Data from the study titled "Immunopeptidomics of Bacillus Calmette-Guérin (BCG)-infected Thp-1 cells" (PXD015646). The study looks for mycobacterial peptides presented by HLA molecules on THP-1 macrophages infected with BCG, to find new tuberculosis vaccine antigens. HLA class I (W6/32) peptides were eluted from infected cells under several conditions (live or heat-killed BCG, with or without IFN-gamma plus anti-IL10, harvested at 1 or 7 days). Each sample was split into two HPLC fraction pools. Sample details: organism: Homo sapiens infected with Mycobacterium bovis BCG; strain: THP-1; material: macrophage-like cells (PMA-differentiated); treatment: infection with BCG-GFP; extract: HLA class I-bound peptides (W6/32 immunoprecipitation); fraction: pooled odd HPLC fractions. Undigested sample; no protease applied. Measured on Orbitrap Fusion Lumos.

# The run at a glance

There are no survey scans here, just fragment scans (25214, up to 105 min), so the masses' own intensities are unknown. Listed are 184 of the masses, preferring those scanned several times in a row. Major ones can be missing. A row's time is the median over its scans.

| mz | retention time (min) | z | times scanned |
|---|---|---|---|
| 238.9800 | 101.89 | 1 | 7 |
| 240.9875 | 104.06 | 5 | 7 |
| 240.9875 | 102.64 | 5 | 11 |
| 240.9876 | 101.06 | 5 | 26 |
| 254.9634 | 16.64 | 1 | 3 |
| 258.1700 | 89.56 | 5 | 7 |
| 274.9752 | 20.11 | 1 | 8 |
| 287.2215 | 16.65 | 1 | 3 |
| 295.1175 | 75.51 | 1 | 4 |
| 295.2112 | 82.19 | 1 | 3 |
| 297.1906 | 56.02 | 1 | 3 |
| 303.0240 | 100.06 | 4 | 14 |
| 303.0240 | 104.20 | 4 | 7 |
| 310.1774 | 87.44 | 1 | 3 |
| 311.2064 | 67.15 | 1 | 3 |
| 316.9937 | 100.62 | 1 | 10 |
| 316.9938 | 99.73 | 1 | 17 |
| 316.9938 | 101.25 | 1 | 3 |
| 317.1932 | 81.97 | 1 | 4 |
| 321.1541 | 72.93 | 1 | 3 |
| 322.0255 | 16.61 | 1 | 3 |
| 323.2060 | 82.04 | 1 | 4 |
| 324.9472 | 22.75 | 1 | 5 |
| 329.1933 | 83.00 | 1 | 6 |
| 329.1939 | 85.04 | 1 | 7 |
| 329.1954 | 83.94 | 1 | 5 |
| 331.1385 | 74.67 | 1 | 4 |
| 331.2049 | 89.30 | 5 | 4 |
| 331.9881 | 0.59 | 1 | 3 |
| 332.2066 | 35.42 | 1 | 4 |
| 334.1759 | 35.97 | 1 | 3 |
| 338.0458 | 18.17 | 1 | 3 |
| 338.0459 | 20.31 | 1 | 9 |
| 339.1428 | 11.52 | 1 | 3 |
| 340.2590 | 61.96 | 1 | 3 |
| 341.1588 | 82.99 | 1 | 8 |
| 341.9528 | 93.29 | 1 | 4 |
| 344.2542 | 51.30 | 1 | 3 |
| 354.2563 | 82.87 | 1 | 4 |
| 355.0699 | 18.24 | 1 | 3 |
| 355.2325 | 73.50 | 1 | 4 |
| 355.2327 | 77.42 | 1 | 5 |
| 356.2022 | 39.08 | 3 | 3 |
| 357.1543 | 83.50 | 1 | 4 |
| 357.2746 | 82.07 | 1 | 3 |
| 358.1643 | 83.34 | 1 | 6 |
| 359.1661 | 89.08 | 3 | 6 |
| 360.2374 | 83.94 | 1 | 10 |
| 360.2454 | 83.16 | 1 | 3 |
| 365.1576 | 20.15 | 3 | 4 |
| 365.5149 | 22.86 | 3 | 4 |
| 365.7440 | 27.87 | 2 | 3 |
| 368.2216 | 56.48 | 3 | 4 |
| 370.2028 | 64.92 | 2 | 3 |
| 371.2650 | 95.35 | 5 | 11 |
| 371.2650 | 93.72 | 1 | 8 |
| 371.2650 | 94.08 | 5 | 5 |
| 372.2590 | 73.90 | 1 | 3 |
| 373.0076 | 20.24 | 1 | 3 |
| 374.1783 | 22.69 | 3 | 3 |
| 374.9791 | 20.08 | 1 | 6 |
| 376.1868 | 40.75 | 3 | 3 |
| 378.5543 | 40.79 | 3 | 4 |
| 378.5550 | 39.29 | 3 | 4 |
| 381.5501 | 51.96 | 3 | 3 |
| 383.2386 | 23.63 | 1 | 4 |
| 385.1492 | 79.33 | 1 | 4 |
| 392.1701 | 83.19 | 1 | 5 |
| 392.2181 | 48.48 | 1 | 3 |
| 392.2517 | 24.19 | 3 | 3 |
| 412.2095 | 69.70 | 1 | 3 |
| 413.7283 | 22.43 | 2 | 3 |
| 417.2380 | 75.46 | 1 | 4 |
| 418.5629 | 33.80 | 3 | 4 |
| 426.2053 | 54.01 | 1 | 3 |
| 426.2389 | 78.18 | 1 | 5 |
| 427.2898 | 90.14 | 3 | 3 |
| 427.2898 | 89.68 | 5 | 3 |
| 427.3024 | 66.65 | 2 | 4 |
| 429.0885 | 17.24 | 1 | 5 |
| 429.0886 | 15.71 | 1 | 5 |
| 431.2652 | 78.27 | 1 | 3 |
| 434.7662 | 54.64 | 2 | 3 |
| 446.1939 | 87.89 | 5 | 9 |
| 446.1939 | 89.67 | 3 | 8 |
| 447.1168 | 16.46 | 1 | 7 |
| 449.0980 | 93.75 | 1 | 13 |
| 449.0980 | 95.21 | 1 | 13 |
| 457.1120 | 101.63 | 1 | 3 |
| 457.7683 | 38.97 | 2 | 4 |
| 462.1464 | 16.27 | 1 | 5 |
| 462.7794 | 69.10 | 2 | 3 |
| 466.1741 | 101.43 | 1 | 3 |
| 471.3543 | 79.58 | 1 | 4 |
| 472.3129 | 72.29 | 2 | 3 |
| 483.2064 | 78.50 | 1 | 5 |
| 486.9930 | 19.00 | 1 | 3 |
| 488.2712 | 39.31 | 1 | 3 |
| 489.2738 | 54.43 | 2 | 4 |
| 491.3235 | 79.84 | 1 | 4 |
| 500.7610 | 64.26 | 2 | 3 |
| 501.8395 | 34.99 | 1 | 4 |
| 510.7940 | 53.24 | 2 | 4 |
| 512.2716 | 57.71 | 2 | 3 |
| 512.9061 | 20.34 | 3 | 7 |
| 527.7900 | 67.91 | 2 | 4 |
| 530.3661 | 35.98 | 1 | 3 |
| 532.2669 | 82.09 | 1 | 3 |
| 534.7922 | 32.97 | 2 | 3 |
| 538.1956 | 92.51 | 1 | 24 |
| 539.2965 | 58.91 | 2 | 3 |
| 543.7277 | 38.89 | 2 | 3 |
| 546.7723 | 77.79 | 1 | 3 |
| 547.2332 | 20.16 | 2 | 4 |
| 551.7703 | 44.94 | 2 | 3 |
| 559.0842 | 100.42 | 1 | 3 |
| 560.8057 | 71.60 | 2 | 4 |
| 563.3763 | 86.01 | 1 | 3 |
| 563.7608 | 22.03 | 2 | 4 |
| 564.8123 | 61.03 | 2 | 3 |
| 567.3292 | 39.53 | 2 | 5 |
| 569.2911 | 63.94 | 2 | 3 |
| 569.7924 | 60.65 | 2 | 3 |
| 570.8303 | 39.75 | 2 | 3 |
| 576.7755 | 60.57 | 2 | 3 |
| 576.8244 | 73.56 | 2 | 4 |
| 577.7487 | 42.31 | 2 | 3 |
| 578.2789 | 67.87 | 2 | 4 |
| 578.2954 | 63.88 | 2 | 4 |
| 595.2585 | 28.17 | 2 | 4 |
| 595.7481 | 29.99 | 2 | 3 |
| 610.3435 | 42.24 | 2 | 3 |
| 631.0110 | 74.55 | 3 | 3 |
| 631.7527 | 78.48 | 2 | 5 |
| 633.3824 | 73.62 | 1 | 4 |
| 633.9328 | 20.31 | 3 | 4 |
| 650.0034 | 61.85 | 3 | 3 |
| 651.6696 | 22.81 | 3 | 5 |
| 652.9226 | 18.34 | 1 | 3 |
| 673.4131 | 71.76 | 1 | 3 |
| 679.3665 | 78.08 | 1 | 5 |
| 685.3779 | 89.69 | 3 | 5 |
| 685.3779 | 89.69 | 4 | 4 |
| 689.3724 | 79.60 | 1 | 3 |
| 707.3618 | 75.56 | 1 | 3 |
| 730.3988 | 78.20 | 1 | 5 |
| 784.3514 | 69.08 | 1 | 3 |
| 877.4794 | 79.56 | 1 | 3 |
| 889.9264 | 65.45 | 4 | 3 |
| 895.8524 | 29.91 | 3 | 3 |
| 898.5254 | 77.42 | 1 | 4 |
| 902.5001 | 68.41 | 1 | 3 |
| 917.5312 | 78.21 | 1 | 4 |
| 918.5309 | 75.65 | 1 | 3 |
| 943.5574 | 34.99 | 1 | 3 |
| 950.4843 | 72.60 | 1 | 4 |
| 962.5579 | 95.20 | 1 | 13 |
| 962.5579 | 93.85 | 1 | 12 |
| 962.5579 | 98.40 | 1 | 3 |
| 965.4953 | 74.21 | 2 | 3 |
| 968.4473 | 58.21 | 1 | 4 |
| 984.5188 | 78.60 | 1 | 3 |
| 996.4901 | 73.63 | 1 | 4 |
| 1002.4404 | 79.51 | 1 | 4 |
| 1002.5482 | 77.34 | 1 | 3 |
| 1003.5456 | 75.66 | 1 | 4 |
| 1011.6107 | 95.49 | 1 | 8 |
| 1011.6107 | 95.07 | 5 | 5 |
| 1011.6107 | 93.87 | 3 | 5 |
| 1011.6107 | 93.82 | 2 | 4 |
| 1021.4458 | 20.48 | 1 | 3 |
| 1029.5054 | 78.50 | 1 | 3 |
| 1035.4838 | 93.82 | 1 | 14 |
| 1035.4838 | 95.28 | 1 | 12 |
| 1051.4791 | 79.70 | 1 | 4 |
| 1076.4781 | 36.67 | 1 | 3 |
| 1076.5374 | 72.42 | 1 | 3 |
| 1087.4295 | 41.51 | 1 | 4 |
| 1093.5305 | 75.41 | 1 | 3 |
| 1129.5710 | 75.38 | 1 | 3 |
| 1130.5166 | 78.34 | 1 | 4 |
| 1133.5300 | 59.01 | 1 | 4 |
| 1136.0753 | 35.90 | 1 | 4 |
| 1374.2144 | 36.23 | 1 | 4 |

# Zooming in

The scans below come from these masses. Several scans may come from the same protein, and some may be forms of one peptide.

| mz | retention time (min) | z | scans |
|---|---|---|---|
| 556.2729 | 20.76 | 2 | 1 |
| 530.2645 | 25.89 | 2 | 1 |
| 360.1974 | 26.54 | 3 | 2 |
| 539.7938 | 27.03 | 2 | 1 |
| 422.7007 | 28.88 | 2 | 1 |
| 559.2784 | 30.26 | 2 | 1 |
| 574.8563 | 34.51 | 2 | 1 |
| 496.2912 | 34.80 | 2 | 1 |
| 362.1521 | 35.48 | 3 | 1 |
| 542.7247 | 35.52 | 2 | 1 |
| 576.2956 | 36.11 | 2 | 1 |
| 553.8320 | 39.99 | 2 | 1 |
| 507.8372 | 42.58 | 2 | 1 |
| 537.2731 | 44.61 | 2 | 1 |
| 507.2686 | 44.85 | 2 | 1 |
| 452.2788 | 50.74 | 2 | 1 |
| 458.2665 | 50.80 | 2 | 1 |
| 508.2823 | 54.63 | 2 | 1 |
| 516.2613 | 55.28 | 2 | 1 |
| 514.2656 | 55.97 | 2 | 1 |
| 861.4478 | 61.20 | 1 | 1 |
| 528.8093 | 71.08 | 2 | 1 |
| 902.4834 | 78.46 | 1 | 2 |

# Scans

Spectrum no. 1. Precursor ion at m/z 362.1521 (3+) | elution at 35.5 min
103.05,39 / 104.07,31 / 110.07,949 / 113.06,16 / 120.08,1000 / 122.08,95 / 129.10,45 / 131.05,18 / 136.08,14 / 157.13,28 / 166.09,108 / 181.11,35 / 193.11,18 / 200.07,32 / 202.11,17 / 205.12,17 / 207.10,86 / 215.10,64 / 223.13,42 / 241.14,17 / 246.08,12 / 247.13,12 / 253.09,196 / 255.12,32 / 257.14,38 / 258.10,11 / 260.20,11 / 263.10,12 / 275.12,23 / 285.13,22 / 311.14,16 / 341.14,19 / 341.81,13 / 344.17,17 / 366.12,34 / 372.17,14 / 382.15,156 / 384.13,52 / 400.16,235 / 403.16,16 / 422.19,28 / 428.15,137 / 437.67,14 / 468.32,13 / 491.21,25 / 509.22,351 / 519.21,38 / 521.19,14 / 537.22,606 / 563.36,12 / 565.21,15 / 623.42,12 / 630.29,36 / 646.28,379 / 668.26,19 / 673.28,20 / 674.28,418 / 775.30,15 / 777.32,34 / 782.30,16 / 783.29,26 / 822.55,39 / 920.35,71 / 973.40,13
Fragment matches:
mz,ion
166.09,y(1)
253.09,b(2)
400.16,b(3)
537.22,b(4)
674.28,b(5)
403.16,b(6)^2
263.10,y(2)-NH3
668.26,y(5)-NH3
382.15,b(3)-H2O
519.21,b(4)-H2O
372.17,a(3)
509.22,a(4)
646.28,a(5)
247.13,internal HH-CO
257.14,internal FH-CO
275.12,internal HH
285.13,internal FH
422.19,internal FHH
110.07,immonium H
120.08,immonium F
Call: HDFHHMNF (prob. 99%)
Source protein: Methylsterol monooxygenase 1 (MSMO1, Q15800, Homo sapiens)

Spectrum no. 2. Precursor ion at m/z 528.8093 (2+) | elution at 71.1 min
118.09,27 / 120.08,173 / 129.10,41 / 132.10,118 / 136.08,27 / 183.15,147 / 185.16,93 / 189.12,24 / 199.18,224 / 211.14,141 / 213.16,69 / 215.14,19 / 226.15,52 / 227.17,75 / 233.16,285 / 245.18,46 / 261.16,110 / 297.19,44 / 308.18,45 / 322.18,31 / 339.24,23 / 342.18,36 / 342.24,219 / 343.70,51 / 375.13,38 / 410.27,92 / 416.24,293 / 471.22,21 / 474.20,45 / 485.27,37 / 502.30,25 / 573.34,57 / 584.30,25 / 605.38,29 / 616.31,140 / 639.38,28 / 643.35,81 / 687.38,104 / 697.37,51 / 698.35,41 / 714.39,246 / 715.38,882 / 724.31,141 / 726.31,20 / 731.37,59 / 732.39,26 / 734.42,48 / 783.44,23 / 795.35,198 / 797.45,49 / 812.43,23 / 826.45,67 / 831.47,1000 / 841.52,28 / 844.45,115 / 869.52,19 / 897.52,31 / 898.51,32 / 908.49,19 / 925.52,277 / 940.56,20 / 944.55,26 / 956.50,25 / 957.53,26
Fragment matches:
mz,ion
132.10,y(1)
245.18,y(2)
342.24,y(3)
485.27,b(4)
616.31,b(5)
715.38,b(6)
812.43,b(7)
925.52,b(8)
227.17,y(2)-H2O
697.37,b(6)-H2O
698.35,b(6)-NH3
908.49,b(8)-NH3
687.38,a(6)
897.52,a(8)
375.13,internal NEM
474.20,internal NEMV
Call: KLNEMVPLI (prob. 99%)
Source protein: Thromboxane-A synthase (TBXAS1, P24557, Homo sapiens)

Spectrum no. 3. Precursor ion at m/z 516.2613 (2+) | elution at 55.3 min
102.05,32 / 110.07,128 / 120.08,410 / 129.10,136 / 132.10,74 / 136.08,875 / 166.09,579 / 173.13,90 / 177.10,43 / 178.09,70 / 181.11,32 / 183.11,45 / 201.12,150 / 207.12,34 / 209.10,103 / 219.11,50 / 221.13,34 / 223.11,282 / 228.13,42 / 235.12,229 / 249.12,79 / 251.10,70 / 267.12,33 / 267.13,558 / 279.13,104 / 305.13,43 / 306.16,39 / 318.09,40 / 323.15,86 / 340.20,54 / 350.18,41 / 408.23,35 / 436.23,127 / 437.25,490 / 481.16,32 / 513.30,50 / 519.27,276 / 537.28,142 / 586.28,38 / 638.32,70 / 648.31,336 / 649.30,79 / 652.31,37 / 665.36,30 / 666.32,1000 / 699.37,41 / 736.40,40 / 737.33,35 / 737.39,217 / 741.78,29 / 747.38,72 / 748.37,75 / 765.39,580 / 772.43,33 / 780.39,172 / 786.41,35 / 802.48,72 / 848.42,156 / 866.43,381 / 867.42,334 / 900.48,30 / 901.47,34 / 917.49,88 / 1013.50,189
Fragment matches:
mz,ion
166.09,y(1)
267.13,y(2)
209.10,b(2)
323.15,b(3)
436.23,b(4)
537.28,b(5)
666.32,b(6)
765.39,b(7)
866.43,b(8)
249.12,y(2)-H2O
305.13,b(3)-H2O
519.27,b(5)-H2O
648.31,b(6)-H2O
747.38,b(7)-H2O
848.42,b(8)-H2O
181.11,a(2)
408.23,a(4)
638.32,a(6)
737.39,a(7)
173.13,internal VT-CO
183.11,internal VT-H2O
201.12,internal VT
228.13,internal NL
102.05,immonium E
110.07,immonium H
120.08,immonium F
Call: HANLTEVTF (prob. 99%)
Source protein: A-kinase anchor protein 11 (AKAP11, Q9UKA4, Homo sapiens)
Likely co-fragmented peptide: YSDDIPHAL, 2+, precursor 515.75. Ions: y(1) 132.10, b(2) 251.10, y(3) 340.20, y(4) 437.25, b(4) 481.16, y(6) 665.36, y(7) 780.39, y(8) 867.42

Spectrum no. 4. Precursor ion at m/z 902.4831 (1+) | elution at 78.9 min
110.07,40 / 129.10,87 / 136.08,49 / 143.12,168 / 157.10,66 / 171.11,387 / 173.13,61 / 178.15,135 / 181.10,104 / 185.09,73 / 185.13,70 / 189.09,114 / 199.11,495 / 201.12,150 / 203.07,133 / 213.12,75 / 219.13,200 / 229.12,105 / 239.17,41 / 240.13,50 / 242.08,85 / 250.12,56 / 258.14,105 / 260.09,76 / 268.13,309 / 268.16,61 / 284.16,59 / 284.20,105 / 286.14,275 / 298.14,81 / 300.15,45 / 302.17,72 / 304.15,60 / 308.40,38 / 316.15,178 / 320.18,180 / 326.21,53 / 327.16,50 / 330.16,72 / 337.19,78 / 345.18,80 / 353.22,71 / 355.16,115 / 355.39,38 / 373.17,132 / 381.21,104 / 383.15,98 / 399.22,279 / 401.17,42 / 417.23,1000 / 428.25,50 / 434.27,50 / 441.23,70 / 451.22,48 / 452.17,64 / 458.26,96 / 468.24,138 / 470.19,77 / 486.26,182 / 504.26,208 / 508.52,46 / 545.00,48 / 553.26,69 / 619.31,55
Fragment matches:
mz,ion
219.13,y(2)
320.18,y(3)
417.23,y(4)
504.26,y(5)
171.11,b(2)
284.20,b(3)
399.22,b(4)
486.26,b(5)
201.12,y(2)-H2O
302.17,y(3)-H2O
381.21,b(4)-H2O
468.24,b(5)-H2O
143.12,a(2)
458.26,a(5)
268.13,internal SPT-H2O
286.14,internal SPT
298.14,internal LDS-H2O
316.15,internal LDS
373.17,internal SPTS
401.17,internal DSPT
Call: GLLDSPTSI (prob. 99%)
Source protein: mRNA decay activator protein ZFP36L1 (ZFP36L1, Q07352, Homo sapiens)

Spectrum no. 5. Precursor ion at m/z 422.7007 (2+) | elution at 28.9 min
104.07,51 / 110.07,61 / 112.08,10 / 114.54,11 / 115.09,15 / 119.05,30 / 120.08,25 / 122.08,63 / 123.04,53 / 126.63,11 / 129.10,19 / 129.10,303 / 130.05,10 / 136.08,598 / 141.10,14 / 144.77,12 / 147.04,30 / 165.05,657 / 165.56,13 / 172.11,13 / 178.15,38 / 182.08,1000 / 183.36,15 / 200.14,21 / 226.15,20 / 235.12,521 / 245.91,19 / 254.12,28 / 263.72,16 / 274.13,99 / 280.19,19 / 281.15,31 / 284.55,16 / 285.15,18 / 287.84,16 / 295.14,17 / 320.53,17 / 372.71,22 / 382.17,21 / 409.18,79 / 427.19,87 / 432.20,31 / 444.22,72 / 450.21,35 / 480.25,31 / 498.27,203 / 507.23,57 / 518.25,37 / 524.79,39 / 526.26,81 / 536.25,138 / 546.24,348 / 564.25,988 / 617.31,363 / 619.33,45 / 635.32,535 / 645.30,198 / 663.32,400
Fragment matches:
mz,ion
182.08,y(1)
281.15,y(2)
235.12,b(2)
450.21,b(5)
507.23,b(6)
254.12,b(6)^2
564.25,b(7)
663.32,b(8)
274.13,b(3)-H2O
432.20,b(5)-H2O
546.24,b(7)-H2O
645.30,b(8)-H2O
536.25,a(7)
635.32,a(8)
285.15,internal AGGV
427.19,internal PGSAGG
110.07,immonium H
136.08,immonium Y
Call: HPGSAGGVY (prob. 99%)
Source protein: Protein ERGIC-53 (LMAN1, P49257, Homo sapiens)

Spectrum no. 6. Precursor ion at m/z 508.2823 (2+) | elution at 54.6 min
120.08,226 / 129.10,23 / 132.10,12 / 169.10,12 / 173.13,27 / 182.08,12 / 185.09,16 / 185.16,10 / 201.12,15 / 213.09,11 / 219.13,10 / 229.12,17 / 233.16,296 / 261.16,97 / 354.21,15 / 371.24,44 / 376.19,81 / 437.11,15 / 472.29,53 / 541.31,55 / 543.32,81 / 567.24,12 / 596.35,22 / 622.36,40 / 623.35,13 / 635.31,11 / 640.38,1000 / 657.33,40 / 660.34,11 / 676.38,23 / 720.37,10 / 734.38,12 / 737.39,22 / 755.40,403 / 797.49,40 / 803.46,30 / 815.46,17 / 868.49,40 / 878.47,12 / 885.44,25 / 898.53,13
Fragment matches:
mz,ion
132.10,y(1)
219.13,y(2)
472.29,y(4)
543.32,y(5)
640.38,y(6)
755.40,y(7)
261.16,b(2)
376.19,b(3)
201.12,y(2)-H2O
622.36,y(6)-H2O
623.35,y(6)-NH3
737.39,y(7)-H2O
885.44,y(8)-NH3
233.16,a(2)
169.10,internal PA
185.09,internal PS
213.09,internal DP
120.08,immonium F
Call: LFDPARPSL (prob. 99%)
Source protein: ATP-binding cassette sub-family A member 2 (ABCA2, Q9BZC7, Homo sapiens)

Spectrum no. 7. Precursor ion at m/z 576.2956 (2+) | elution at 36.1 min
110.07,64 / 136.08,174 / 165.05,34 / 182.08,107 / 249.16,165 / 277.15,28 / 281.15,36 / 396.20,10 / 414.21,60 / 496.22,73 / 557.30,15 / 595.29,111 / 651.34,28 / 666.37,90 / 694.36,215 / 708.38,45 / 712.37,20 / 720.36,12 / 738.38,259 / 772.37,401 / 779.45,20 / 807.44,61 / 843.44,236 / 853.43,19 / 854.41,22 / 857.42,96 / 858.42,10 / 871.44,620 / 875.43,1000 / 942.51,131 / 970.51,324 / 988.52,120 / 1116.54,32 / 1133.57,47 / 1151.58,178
Fragment matches:
mz,ion
182.08,y(1)
281.15,y(2)
651.34,y(5)
738.38,y(6)
875.43,y(7)
988.52,y(8)
277.15,b(2)
414.21,b(3)
772.37,b(6)
871.44,b(7)
970.51,b(8)
720.36,y(6)-H2O
857.42,y(7)-H2O
396.20,b(3)-H2O
853.43,b(7)-H2O
854.41,b(7)-NH3
249.16,a(2)
843.44,a(7)
942.51,a(8)
1151.58,precursor
496.22,internal HSRD
110.07,immonium H
136.08,immonium Y
Call: YLHSRDVVY (prob. 99%)
Source protein: RAC-beta serine/threonine-protein kinase (AKT2, P31751, Homo sapiens)

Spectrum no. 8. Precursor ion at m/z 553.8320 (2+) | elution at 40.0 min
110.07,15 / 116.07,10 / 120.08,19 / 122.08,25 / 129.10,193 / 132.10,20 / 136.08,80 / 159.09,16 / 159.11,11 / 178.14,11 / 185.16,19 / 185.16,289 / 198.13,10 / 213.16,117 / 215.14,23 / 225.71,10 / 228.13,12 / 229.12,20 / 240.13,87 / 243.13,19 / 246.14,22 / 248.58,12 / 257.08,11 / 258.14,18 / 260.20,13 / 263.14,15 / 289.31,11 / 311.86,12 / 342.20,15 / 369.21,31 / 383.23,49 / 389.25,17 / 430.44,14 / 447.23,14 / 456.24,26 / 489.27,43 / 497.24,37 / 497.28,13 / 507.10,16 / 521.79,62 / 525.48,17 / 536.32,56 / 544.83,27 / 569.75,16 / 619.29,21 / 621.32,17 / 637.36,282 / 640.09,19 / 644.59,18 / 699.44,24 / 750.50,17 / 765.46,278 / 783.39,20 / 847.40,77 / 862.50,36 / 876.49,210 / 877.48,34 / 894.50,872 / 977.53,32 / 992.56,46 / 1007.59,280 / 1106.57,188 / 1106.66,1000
Fragment matches:
mz,ion
132.10,y(1)
389.25,y(3)
536.32,y(4)
637.36,y(5)
765.46,y(6)
383.23,y(6)^2
894.50,y(7)
1007.59,y(8)
213.16,b(2)
342.20,b(3)
215.14,y(2)-H2O
876.49,y(7)-H2O
877.48,y(7)-NH3
185.16,a(2)
544.83,precursor-H2O^2
1106.66,precursor
240.13,internal EK-H2O
243.13,internal IE
258.14,internal EK
120.08,immonium F
Call: VIEKTFRTL (prob. 99%)
Source protein: Putative nuclease HARBI1 (HARBI1, Q96MB7, Homo sapiens)

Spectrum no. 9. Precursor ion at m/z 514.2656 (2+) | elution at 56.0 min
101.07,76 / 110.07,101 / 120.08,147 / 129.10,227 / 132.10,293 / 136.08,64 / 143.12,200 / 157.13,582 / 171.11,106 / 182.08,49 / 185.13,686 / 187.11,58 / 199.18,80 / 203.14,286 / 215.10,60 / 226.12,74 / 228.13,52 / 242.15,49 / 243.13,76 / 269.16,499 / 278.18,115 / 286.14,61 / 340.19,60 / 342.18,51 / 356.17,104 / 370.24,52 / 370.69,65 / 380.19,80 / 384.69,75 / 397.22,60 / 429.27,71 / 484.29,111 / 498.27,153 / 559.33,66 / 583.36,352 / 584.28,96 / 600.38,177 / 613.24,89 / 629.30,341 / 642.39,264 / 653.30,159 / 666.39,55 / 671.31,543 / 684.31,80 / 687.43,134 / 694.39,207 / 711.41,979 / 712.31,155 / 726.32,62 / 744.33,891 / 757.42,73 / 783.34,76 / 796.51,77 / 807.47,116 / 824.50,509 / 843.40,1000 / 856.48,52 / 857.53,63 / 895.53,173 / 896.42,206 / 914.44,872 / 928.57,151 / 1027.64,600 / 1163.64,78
Fragment matches:
mz,ion
132.10,y(1)
269.16,y(2)
397.22,y(3)
498.27,y(4)
629.30,y(5)
744.33,y(6)
843.40,y(7)
914.44,y(8)
185.13,b(2)
896.42,b(8)
380.19,y(3)-NH3
726.32,y(6)-H2O
157.13,a(2)
143.12,internal AV-CO
171.11,internal AV
187.11,internal VD-CO
215.10,internal VD
286.14,internal AVD
101.07,immonium Q
110.07,immonium H
Call: IAVDMTQHL (prob. 99%)
Source protein: Importin-8 (IPO8, O15397, Homo sapiens)

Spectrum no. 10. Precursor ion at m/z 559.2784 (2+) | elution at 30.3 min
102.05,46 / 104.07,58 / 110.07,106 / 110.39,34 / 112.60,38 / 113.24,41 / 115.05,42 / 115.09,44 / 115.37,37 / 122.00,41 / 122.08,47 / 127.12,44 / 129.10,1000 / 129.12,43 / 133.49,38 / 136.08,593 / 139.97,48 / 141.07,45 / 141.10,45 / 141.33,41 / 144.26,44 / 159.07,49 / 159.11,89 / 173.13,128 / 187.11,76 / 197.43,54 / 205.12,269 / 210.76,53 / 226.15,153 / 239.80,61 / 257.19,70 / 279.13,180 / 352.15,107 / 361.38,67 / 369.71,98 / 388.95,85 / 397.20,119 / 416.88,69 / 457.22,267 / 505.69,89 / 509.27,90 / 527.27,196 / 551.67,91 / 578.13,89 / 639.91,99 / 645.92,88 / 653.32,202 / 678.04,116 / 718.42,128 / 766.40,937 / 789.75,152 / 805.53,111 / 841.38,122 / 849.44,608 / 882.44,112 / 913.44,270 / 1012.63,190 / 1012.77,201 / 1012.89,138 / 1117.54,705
Fragment matches:
mz,ion
205.12,y(2)
352.15,y(3)
397.20,b(3)
653.32,b(6)
766.40,b(7)
913.44,b(8)
457.22,b(8)^2
187.11,y(2)-H2O
841.38,y(8)-NH3
849.44,b(8)-CH4SO
527.27,precursor-CH4SO^2
1117.54,precursor
110.07,immonium H
Call: KMHAGQLM(ox)SV (prob. 90%)
Source protein: 3'-5' exoribonuclease 1 (ERI1, Q8IV48, Homo sapiens)

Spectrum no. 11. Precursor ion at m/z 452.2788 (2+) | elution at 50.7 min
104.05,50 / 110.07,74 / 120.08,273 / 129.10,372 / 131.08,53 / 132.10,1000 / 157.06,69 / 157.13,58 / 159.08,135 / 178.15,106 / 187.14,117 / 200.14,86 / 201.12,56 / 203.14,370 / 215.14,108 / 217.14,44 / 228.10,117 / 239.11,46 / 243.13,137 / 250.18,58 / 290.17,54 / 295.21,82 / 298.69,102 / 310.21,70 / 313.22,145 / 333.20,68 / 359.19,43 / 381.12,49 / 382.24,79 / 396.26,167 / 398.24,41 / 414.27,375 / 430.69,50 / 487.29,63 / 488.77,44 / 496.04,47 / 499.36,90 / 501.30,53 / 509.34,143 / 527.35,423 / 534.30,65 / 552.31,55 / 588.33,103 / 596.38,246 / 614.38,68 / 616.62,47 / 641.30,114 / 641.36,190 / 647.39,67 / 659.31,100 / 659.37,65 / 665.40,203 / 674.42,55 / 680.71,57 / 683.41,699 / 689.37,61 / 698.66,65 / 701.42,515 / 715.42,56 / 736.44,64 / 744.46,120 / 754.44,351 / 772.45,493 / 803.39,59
Fragment matches:
mz,ion
132.10,y(1)
203.14,y(2)
290.17,y(3)
200.14,b(2)
313.22,b(3)
414.27,b(4)
527.35,b(5)
614.38,b(6)
701.42,b(7)
772.45,b(8)
359.19,y(4)-H2O
295.21,b(3)-H2O
396.26,b(4)-H2O
509.34,b(5)-H2O
596.38,b(6)-H2O
298.69,b(6)-H2O^2
683.41,b(7)-H2O
754.44,b(8)-H2O
499.36,a(5)
744.46,a(8)
131.08,internal SA-CO
159.08,internal SA
187.14,internal IT-CO
201.12,internal IS
215.14,internal IT
Call: KAITISSAL (prob. 99%)
Source protein: Aldehyde dehydrogenase 1A1 (ALDH1A1, P00352, Homo sapiens)

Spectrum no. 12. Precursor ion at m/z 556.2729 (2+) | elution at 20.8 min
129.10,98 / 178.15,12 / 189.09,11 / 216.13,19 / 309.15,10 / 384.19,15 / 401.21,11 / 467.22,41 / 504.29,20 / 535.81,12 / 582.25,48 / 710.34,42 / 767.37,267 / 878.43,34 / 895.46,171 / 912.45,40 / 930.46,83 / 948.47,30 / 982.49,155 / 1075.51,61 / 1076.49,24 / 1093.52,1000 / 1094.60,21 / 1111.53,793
Fragment matches:
mz,ion
467.22,y(3)
582.25,y(4)
710.34,y(5)
767.37,y(6)
384.19,y(6)^2
895.46,y(7)
982.49,y(8)
401.21,b(7)^2
930.46,b(8)
878.43,y(7)-NH3
912.45,b(8)-H2O
189.09,a(2)
1111.53,precursor
Call: ESKGKDREY (prob. 99%)
Source protein: Ubiquitin-conjugating enzyme E2 R1 (CDC34, P49427, Homo sapiens)

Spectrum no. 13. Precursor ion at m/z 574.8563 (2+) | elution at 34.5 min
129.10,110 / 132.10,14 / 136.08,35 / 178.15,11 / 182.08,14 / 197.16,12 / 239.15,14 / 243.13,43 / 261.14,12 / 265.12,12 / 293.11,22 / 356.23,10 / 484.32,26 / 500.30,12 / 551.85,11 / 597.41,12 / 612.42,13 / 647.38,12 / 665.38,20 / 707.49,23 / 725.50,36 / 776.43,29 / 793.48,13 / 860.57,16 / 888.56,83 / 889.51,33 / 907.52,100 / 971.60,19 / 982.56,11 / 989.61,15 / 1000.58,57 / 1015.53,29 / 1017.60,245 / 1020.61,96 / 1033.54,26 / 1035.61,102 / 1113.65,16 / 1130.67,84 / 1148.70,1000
Fragment matches:
mz,ion
132.10,y(1)
261.14,y(2)
665.38,y(5)
793.48,y(6)
907.52,y(7)
1020.61,y(8)
356.23,b(3)
484.32,b(4)
612.42,b(5)
725.50,b(6)
888.56,b(7)
1017.60,b(8)
243.13,y(2)-H2O
889.51,y(7)-H2O
707.49,b(6)-H2O
1000.58,b(8)-NH3
500.30,b(8)-H2O^2
860.57,a(7)
989.61,a(8)
1148.70,precursor
136.08,immonium Y
Call: KLNKKLYEL (prob. 99%)
Source protein: Calpain-1 catalytic subunit (CAPN1, P07384, Homo sapiens)

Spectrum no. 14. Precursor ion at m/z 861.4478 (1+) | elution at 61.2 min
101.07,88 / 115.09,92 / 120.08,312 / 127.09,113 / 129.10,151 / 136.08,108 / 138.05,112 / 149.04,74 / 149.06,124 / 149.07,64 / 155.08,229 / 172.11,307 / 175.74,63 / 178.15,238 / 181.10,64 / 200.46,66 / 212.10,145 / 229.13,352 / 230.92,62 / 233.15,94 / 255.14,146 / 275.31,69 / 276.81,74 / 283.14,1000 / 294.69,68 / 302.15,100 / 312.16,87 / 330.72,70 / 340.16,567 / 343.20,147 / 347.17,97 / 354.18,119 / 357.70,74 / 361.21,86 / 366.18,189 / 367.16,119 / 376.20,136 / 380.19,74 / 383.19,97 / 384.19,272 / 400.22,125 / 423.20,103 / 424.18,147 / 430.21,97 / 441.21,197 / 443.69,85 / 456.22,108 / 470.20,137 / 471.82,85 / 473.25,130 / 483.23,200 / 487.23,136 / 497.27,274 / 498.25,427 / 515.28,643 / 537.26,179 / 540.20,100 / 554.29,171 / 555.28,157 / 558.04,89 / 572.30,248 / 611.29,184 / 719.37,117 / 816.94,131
Fragment matches:
mz,ion
233.15,y(2)
361.21,y(3)
515.28,y(5)
572.30,y(6)
719.37,y(7)
347.17,b(4)
343.20,y(3)-H2O
400.22,y(4)-H2O
497.27,y(5)-H2O
498.25,y(5)-NH3
554.29,y(6)-H2O
555.28,y(6)-NH3
483.23,b(6)-H2O
611.29,b(7)-H2O
115.09,a(2)
212.10,internal GPG
283.14,internal PGQ
302.15,internal FGP
340.16,internal GPGQ
384.19,internal PGQT
101.07,immonium Q
120.08,immonium F
Call: AAFGPGQTL (prob. 99%)
Source protein: Alpha-ketoglutarate-dependent dioxygenase alkB homolog 7, mitochondrial (ALKBH7, Q9BT30, Homo sapiens)

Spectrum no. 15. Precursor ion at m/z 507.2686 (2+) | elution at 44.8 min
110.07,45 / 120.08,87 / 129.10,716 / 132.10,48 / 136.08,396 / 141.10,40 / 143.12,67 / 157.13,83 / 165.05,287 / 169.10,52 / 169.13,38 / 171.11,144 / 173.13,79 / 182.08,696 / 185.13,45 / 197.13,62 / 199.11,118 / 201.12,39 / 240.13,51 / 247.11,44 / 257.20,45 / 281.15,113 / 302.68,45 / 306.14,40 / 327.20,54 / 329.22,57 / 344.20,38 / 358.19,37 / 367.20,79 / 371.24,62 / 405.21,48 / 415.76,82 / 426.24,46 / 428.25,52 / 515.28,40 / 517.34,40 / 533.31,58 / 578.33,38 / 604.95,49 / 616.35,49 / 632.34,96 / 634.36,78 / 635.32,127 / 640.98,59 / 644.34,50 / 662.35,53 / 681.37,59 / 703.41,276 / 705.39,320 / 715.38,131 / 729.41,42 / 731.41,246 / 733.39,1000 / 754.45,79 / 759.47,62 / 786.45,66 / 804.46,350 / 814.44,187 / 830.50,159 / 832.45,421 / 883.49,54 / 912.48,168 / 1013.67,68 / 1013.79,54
Fragment matches:
mz,ion
182.08,y(1)
281.15,y(2)
912.48,y(8)
199.11,b(2)
428.25,b(4)
515.28,b(5)
662.35,b(6)
733.39,b(7)
367.20,b(7)^2
832.45,b(8)
644.34,b(6)-H2O
715.38,b(7)-H2O
358.19,b(7)-H2O^2
814.44,b(8)-H2O
171.11,a(2)
634.36,a(6)
705.39,a(7)
804.46,a(8)
306.14,internal SFA
327.20,internal PTK
405.21,internal SFAV
632.34,internal PTKSFA
120.08,immonium F
136.08,immonium Y
Call: TPTKSFAVY (prob. 98%)
Source protein: Pleckstrin homology domain-containing family F member 2 (PLEKHF2, Q9H8W4, Homo sapiens)

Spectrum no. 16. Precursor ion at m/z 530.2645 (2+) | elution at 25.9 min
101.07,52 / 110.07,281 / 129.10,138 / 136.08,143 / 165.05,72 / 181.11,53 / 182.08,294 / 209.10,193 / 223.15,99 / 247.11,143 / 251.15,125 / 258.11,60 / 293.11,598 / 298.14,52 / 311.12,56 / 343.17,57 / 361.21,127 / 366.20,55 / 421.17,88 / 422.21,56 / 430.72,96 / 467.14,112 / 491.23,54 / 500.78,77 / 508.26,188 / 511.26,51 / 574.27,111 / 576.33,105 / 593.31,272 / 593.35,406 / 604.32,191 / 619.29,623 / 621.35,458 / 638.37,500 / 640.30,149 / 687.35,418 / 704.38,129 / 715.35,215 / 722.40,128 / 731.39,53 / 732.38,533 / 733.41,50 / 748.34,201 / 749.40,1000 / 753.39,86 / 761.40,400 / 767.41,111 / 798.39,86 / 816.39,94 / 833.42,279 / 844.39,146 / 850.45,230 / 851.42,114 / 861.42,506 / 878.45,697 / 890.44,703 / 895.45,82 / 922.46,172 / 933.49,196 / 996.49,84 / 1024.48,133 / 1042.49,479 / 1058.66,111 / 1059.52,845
Fragment matches:
mz,ion
182.08,y(1)
311.12,y(2)
851.42,y(7)
922.46,y(8)
209.10,b(2)
508.26,b(5)
621.35,b(6)
749.40,b(7)
878.45,b(8)
293.11,y(2)-H2O
421.17,y(3)-H2O
833.42,y(7)-H2O
491.23,b(5)-NH3
604.32,b(6)-NH3
731.39,b(7)-H2O
732.38,b(7)-NH3
366.20,b(7)-H2O^2
861.42,b(8)-NH3
430.72,b(8)-H2O^2
181.11,a(2)
593.35,a(6)
850.45,a(8)
1059.52,precursor
258.11,internal QE
101.07,immonium Q
110.07,immonium H
136.08,immonium Y
Call: HAKGNLQEY (prob. 99%)
Source protein: TGF-beta receptor type-2 (TGFBR2, P37173, Homo sapiens)

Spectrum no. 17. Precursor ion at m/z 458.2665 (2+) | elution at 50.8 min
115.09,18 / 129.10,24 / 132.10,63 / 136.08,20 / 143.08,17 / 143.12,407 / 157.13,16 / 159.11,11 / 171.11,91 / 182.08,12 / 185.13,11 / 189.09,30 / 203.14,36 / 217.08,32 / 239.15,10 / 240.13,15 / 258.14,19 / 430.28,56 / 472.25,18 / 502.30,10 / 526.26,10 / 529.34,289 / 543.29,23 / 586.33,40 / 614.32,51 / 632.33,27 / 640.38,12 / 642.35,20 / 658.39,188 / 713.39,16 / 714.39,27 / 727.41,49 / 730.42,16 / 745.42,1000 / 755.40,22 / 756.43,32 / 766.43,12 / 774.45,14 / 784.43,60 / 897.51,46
Fragment matches:
mz,ion
132.10,y(1)
203.14,y(2)
430.28,y(4)
529.34,y(5)
658.39,y(6)
745.42,y(7)
171.11,b(2)
258.14,b(3)
642.35,b(6)
713.39,b(7)
784.43,b(8)
185.13,y(2)-H2O
640.38,y(6)-H2O
727.41,y(7)-H2O
240.13,b(3)-H2O
143.12,a(2)
756.43,a(8)
115.09,internal AA-CO
143.08,internal AA
189.09,internal SE-CO
217.08,internal SE
472.25,internal SEVR
Call: GLSEVRAAL (prob. 99%)
Source protein: Endoplasmic reticulum metallopeptidase 1 (ERMP1, Q7Z2K6, Homo sapiens)

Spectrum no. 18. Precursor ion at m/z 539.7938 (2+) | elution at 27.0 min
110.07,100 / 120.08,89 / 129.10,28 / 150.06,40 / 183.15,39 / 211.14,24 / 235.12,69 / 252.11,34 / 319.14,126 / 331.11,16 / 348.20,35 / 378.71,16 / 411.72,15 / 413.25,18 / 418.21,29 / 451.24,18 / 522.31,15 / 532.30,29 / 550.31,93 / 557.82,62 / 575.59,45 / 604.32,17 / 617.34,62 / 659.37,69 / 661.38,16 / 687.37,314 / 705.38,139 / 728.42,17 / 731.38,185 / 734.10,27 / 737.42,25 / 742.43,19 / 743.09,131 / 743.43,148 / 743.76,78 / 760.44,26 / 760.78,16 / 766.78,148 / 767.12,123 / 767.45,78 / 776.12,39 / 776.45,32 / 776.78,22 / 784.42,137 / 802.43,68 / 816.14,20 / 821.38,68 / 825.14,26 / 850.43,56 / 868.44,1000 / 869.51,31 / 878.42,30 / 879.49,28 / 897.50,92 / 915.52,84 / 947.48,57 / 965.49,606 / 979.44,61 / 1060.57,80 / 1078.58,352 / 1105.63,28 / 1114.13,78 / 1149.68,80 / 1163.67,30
Fragment matches:
mz,ion
319.14,y(2)
418.21,y(3)
617.34,y(5)
731.38,y(6)
868.44,y(7)
965.49,y(8)
211.14,b(2)
348.20,b(3)
661.38,b(6)
760.44,b(7)
897.50,b(8)
742.43,b(7)-H2O
879.49,b(8)-H2O
183.15,a(2)
869.51,a(8)
1078.58,precursor
235.12,internal PH
252.11,internal HN
413.25,internal NAKV
451.24,internal HNAK
110.07,immonium H
Call: LPHNAKVHY (prob. 99%)
Source protein: Protein O-mannosyl-transferase TMTC1 (TMTC1, Q8IUR5, Homo sapiens)

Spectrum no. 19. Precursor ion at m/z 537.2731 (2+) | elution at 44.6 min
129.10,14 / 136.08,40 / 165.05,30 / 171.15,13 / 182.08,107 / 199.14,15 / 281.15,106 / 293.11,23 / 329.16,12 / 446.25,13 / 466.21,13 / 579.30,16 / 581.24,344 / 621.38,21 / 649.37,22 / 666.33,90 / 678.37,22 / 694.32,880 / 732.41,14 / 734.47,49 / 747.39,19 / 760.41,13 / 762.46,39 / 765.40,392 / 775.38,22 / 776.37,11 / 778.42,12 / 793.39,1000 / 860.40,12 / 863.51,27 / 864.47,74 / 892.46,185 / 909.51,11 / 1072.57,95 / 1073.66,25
Fragment matches:
mz,ion
182.08,y(1)
281.15,y(2)
329.16,b(3)
466.21,b(4)
581.24,b(5)
694.32,b(6)
793.39,b(7)
892.46,b(8)
775.38,b(7)-H2O
776.37,b(7)-NH3
666.33,a(6)
765.40,a(7)
864.47,a(8)
171.15,internal VV-CO
199.14,internal VV
136.08,immonium Y
Call: DGRHDLVVY (prob. 99%)
Source protein: Dedicator of cytokinesis protein 5 (DOCK5, Q9H7D0, Homo sapiens)

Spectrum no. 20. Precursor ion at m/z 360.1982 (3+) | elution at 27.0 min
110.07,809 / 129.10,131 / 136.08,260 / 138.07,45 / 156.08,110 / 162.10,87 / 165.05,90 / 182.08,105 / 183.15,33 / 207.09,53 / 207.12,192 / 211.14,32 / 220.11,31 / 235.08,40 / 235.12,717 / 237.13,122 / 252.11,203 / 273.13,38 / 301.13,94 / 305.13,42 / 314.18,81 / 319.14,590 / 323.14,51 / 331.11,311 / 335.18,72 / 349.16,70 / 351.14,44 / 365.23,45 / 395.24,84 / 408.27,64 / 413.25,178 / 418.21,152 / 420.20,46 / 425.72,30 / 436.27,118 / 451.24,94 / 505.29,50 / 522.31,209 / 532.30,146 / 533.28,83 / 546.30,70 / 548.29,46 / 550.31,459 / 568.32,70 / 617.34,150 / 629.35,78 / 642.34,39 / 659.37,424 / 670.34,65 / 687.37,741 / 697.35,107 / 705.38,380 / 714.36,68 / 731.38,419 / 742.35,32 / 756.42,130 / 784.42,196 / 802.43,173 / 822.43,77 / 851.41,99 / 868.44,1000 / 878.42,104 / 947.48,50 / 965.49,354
Same neutral mass as scan 18, in a different charge state and at about the same time. Recurring here: scan 18's b(2), y(2), y(3), y(5), y(6), y(7) and y(8).
Fragment matches:
mz,ion
182.08,y(1)
319.14,y(2)
418.21,y(3)
546.30,y(4)
617.34,y(5)
731.38,y(6)
868.44,y(7)
965.49,y(8)
211.14,b(2)
533.28,b(5)
301.13,y(2)-H2O
714.36,y(6)-NH3
851.41,y(7)-NH3
183.15,a(2)
505.29,a(5)
314.18,internal NAK
323.14,internal HNA
349.16,internal PHN
365.23,internal KVH
413.25,internal NAKV
420.20,internal PHNA
436.27,internal AKVH
451.24,internal HNAK
548.29,internal PHNAK
110.07,immonium H
136.08,immonium Y
Call: LPHNAKVHY (prob. 99%)
Source protein: Protein O-mannosyl-transferase TMTC1 (TMTC1, Q8IUR5, Homo sapiens)

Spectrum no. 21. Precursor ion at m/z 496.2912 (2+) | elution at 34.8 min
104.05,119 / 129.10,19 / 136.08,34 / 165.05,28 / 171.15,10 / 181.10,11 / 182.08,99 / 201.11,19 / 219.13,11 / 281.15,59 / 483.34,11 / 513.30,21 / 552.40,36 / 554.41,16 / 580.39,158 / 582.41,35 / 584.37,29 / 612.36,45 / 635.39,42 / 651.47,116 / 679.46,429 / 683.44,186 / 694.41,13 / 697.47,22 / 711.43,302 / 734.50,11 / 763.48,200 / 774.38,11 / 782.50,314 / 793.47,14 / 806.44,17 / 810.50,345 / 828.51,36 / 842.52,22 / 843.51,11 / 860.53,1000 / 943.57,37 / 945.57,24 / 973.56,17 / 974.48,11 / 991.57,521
Fragment matches:
mz,ion
182.08,y(1)
281.15,y(2)
635.39,y(5)
763.48,y(6)
860.53,y(7)
513.30,b(4)
612.36,b(5)
711.43,b(6)
810.50,b(7)
843.51,y(7)-NH3
694.41,b(6)-NH3
793.47,b(7)-NH3
201.11,a(2)
584.37,a(5)
683.44,a(6)
782.50,a(7)
991.57,precursor
483.34,internal KRVV
580.39,internal PKRVV
679.46,internal PKRVVV
104.05,immonium M
136.08,immonium Y
Call: MPKRVVVY (prob. 99%)
Source protein: E3 ubiquitin-protein ligase HECTD3 (HECTD3, Q5T447, Homo sapiens)

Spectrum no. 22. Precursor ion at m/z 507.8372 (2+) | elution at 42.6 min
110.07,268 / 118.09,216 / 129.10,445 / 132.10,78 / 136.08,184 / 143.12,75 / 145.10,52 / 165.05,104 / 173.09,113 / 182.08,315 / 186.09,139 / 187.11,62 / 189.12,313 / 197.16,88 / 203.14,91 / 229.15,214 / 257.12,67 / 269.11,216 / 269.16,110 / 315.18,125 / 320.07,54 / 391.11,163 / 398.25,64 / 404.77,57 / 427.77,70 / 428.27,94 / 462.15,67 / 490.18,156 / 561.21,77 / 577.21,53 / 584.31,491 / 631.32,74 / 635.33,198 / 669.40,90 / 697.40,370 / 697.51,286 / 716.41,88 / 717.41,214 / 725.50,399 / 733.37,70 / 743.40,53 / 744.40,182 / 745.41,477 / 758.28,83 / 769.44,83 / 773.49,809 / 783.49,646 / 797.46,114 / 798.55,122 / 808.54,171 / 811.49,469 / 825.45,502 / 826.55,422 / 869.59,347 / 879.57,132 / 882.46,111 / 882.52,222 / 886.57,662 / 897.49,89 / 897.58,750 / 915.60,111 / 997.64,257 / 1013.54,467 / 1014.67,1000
Fragment matches:
mz,ion
118.09,y(1)
189.12,y(2)
773.49,y(7)
886.57,y(8)
725.50,b(6)
826.55,b(7)
897.58,b(8)
808.54,b(7)-H2O
404.77,b(7)-H2O^2
697.51,a(6)
798.55,a(7)
869.59,a(8)
Call: KITRLITAV (prob. 99%)
Source protein: Protein transport protein Sec31A (SEC31A, O94979, Homo sapiens)

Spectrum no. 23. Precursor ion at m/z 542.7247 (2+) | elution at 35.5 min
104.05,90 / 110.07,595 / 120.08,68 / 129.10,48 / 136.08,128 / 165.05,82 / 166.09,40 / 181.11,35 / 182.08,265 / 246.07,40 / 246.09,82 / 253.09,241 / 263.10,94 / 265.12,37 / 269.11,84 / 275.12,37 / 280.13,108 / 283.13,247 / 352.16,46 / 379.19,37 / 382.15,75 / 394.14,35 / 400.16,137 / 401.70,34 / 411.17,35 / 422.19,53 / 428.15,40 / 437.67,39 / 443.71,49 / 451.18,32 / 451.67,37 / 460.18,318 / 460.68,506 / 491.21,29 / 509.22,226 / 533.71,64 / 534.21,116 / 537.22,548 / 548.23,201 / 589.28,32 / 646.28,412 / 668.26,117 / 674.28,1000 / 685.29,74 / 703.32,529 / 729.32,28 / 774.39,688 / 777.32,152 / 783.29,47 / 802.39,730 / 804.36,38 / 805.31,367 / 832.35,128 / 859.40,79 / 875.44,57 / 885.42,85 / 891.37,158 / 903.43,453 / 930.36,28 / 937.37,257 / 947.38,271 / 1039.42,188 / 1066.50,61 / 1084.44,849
Same neutral mass as scan 1, in a different charge state and at about the same time. Recurring here: scan 1's b(2), b(3), b(4), b(5) and y(1).
Fragment matches:
mz,ion
166.09,y(1)
280.13,y(2)
411.17,y(3)
548.23,y(4)
685.29,y(5)
832.35,y(6)
947.38,y(7)
253.09,b(2)
400.16,b(3)
537.22,b(4)
674.28,b(5)
805.31,b(6)
460.18,b(7)^2
263.10,y(2)-NH3
394.14,y(3)-NH3
668.26,y(5)-NH3
930.36,y(7)-NH3
382.15,b(3)-H2O
451.18,b(7)-H2O^2
451.67,b(7)-NH3^2
509.22,a(4)
646.28,a(5)
777.32,a(6)
533.71,precursor-H2O^2
534.21,precursor-NH3^2
1084.44,precursor
246.09,internal MN
269.11,internal HM
275.12,internal HH
422.19,internal FHH
104.05,immonium M
110.07,immonium H
120.08,immonium F
Call: HDFHHMNF (prob. 99%)
Source protein: Methylsterol monooxygenase 1 (MSMO1, Q15800, Homo sapiens)

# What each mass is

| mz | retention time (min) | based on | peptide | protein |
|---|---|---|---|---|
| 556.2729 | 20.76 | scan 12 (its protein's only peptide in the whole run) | ESKGKDREY | CDC34 (rests on one peptide) |
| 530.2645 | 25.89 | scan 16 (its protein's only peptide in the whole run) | HAKGNLQEY | TGFBR2 (rests on one peptide) |
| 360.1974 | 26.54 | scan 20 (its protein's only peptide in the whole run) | LPHNAKVHY | TMTC1 (rests on one peptide) |
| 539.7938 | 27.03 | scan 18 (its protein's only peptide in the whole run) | LPHNAKVHY | TMTC1 (rests on one peptide) |
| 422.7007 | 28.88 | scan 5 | HPGSAGGVY | LMAN1 |
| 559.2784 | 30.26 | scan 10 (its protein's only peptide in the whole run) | KMHAGQLM(ox)SV | ERI1 (rests on one peptide) |
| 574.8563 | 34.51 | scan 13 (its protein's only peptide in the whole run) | KLNKKLYEL | CAPN1 (rests on one peptide) |
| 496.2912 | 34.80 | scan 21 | MPKRVVVY | HECTD3 |
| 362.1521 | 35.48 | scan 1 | HDFHHMNF | MSMO1 |
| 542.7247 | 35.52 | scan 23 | HDFHHMNF | MSMO1 |
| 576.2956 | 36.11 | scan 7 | YLHSRDVVY | AKT2 |
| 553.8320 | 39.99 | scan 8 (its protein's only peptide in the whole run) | VIEKTFRTL | HARBI1 (rests on one peptide) |
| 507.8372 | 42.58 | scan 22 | KITRLITAV | SEC31A |
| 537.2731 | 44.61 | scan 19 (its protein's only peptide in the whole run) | DGRHDLVVY | DOCK5 (rests on one peptide) |
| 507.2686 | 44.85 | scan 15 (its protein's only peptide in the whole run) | TPTKSFAVY | PLEKHF2 (rests on one peptide) |
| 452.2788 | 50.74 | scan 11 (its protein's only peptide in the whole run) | KAITISSAL | ALDH1A1 (rests on one peptide) |
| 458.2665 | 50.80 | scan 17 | GLSEVRAAL | ERMP1 |
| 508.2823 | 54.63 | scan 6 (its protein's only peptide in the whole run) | LFDPARPSL | ABCA2 (rests on one peptide) |
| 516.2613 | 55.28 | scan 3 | HANLTEVTF | AKAP11 |
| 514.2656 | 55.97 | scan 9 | IAVDMTQHL | IPO8 |
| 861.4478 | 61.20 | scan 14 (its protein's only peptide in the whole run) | AAFGPGQTL | ALKBH7 (rests on one peptide) |
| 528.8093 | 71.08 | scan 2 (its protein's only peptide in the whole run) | KLNEMVPLI | TBXAS1 (rests on one peptide) |
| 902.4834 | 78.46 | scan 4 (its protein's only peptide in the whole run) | GLLDSPTSI | ZFP36L1 (rests on one peptide) |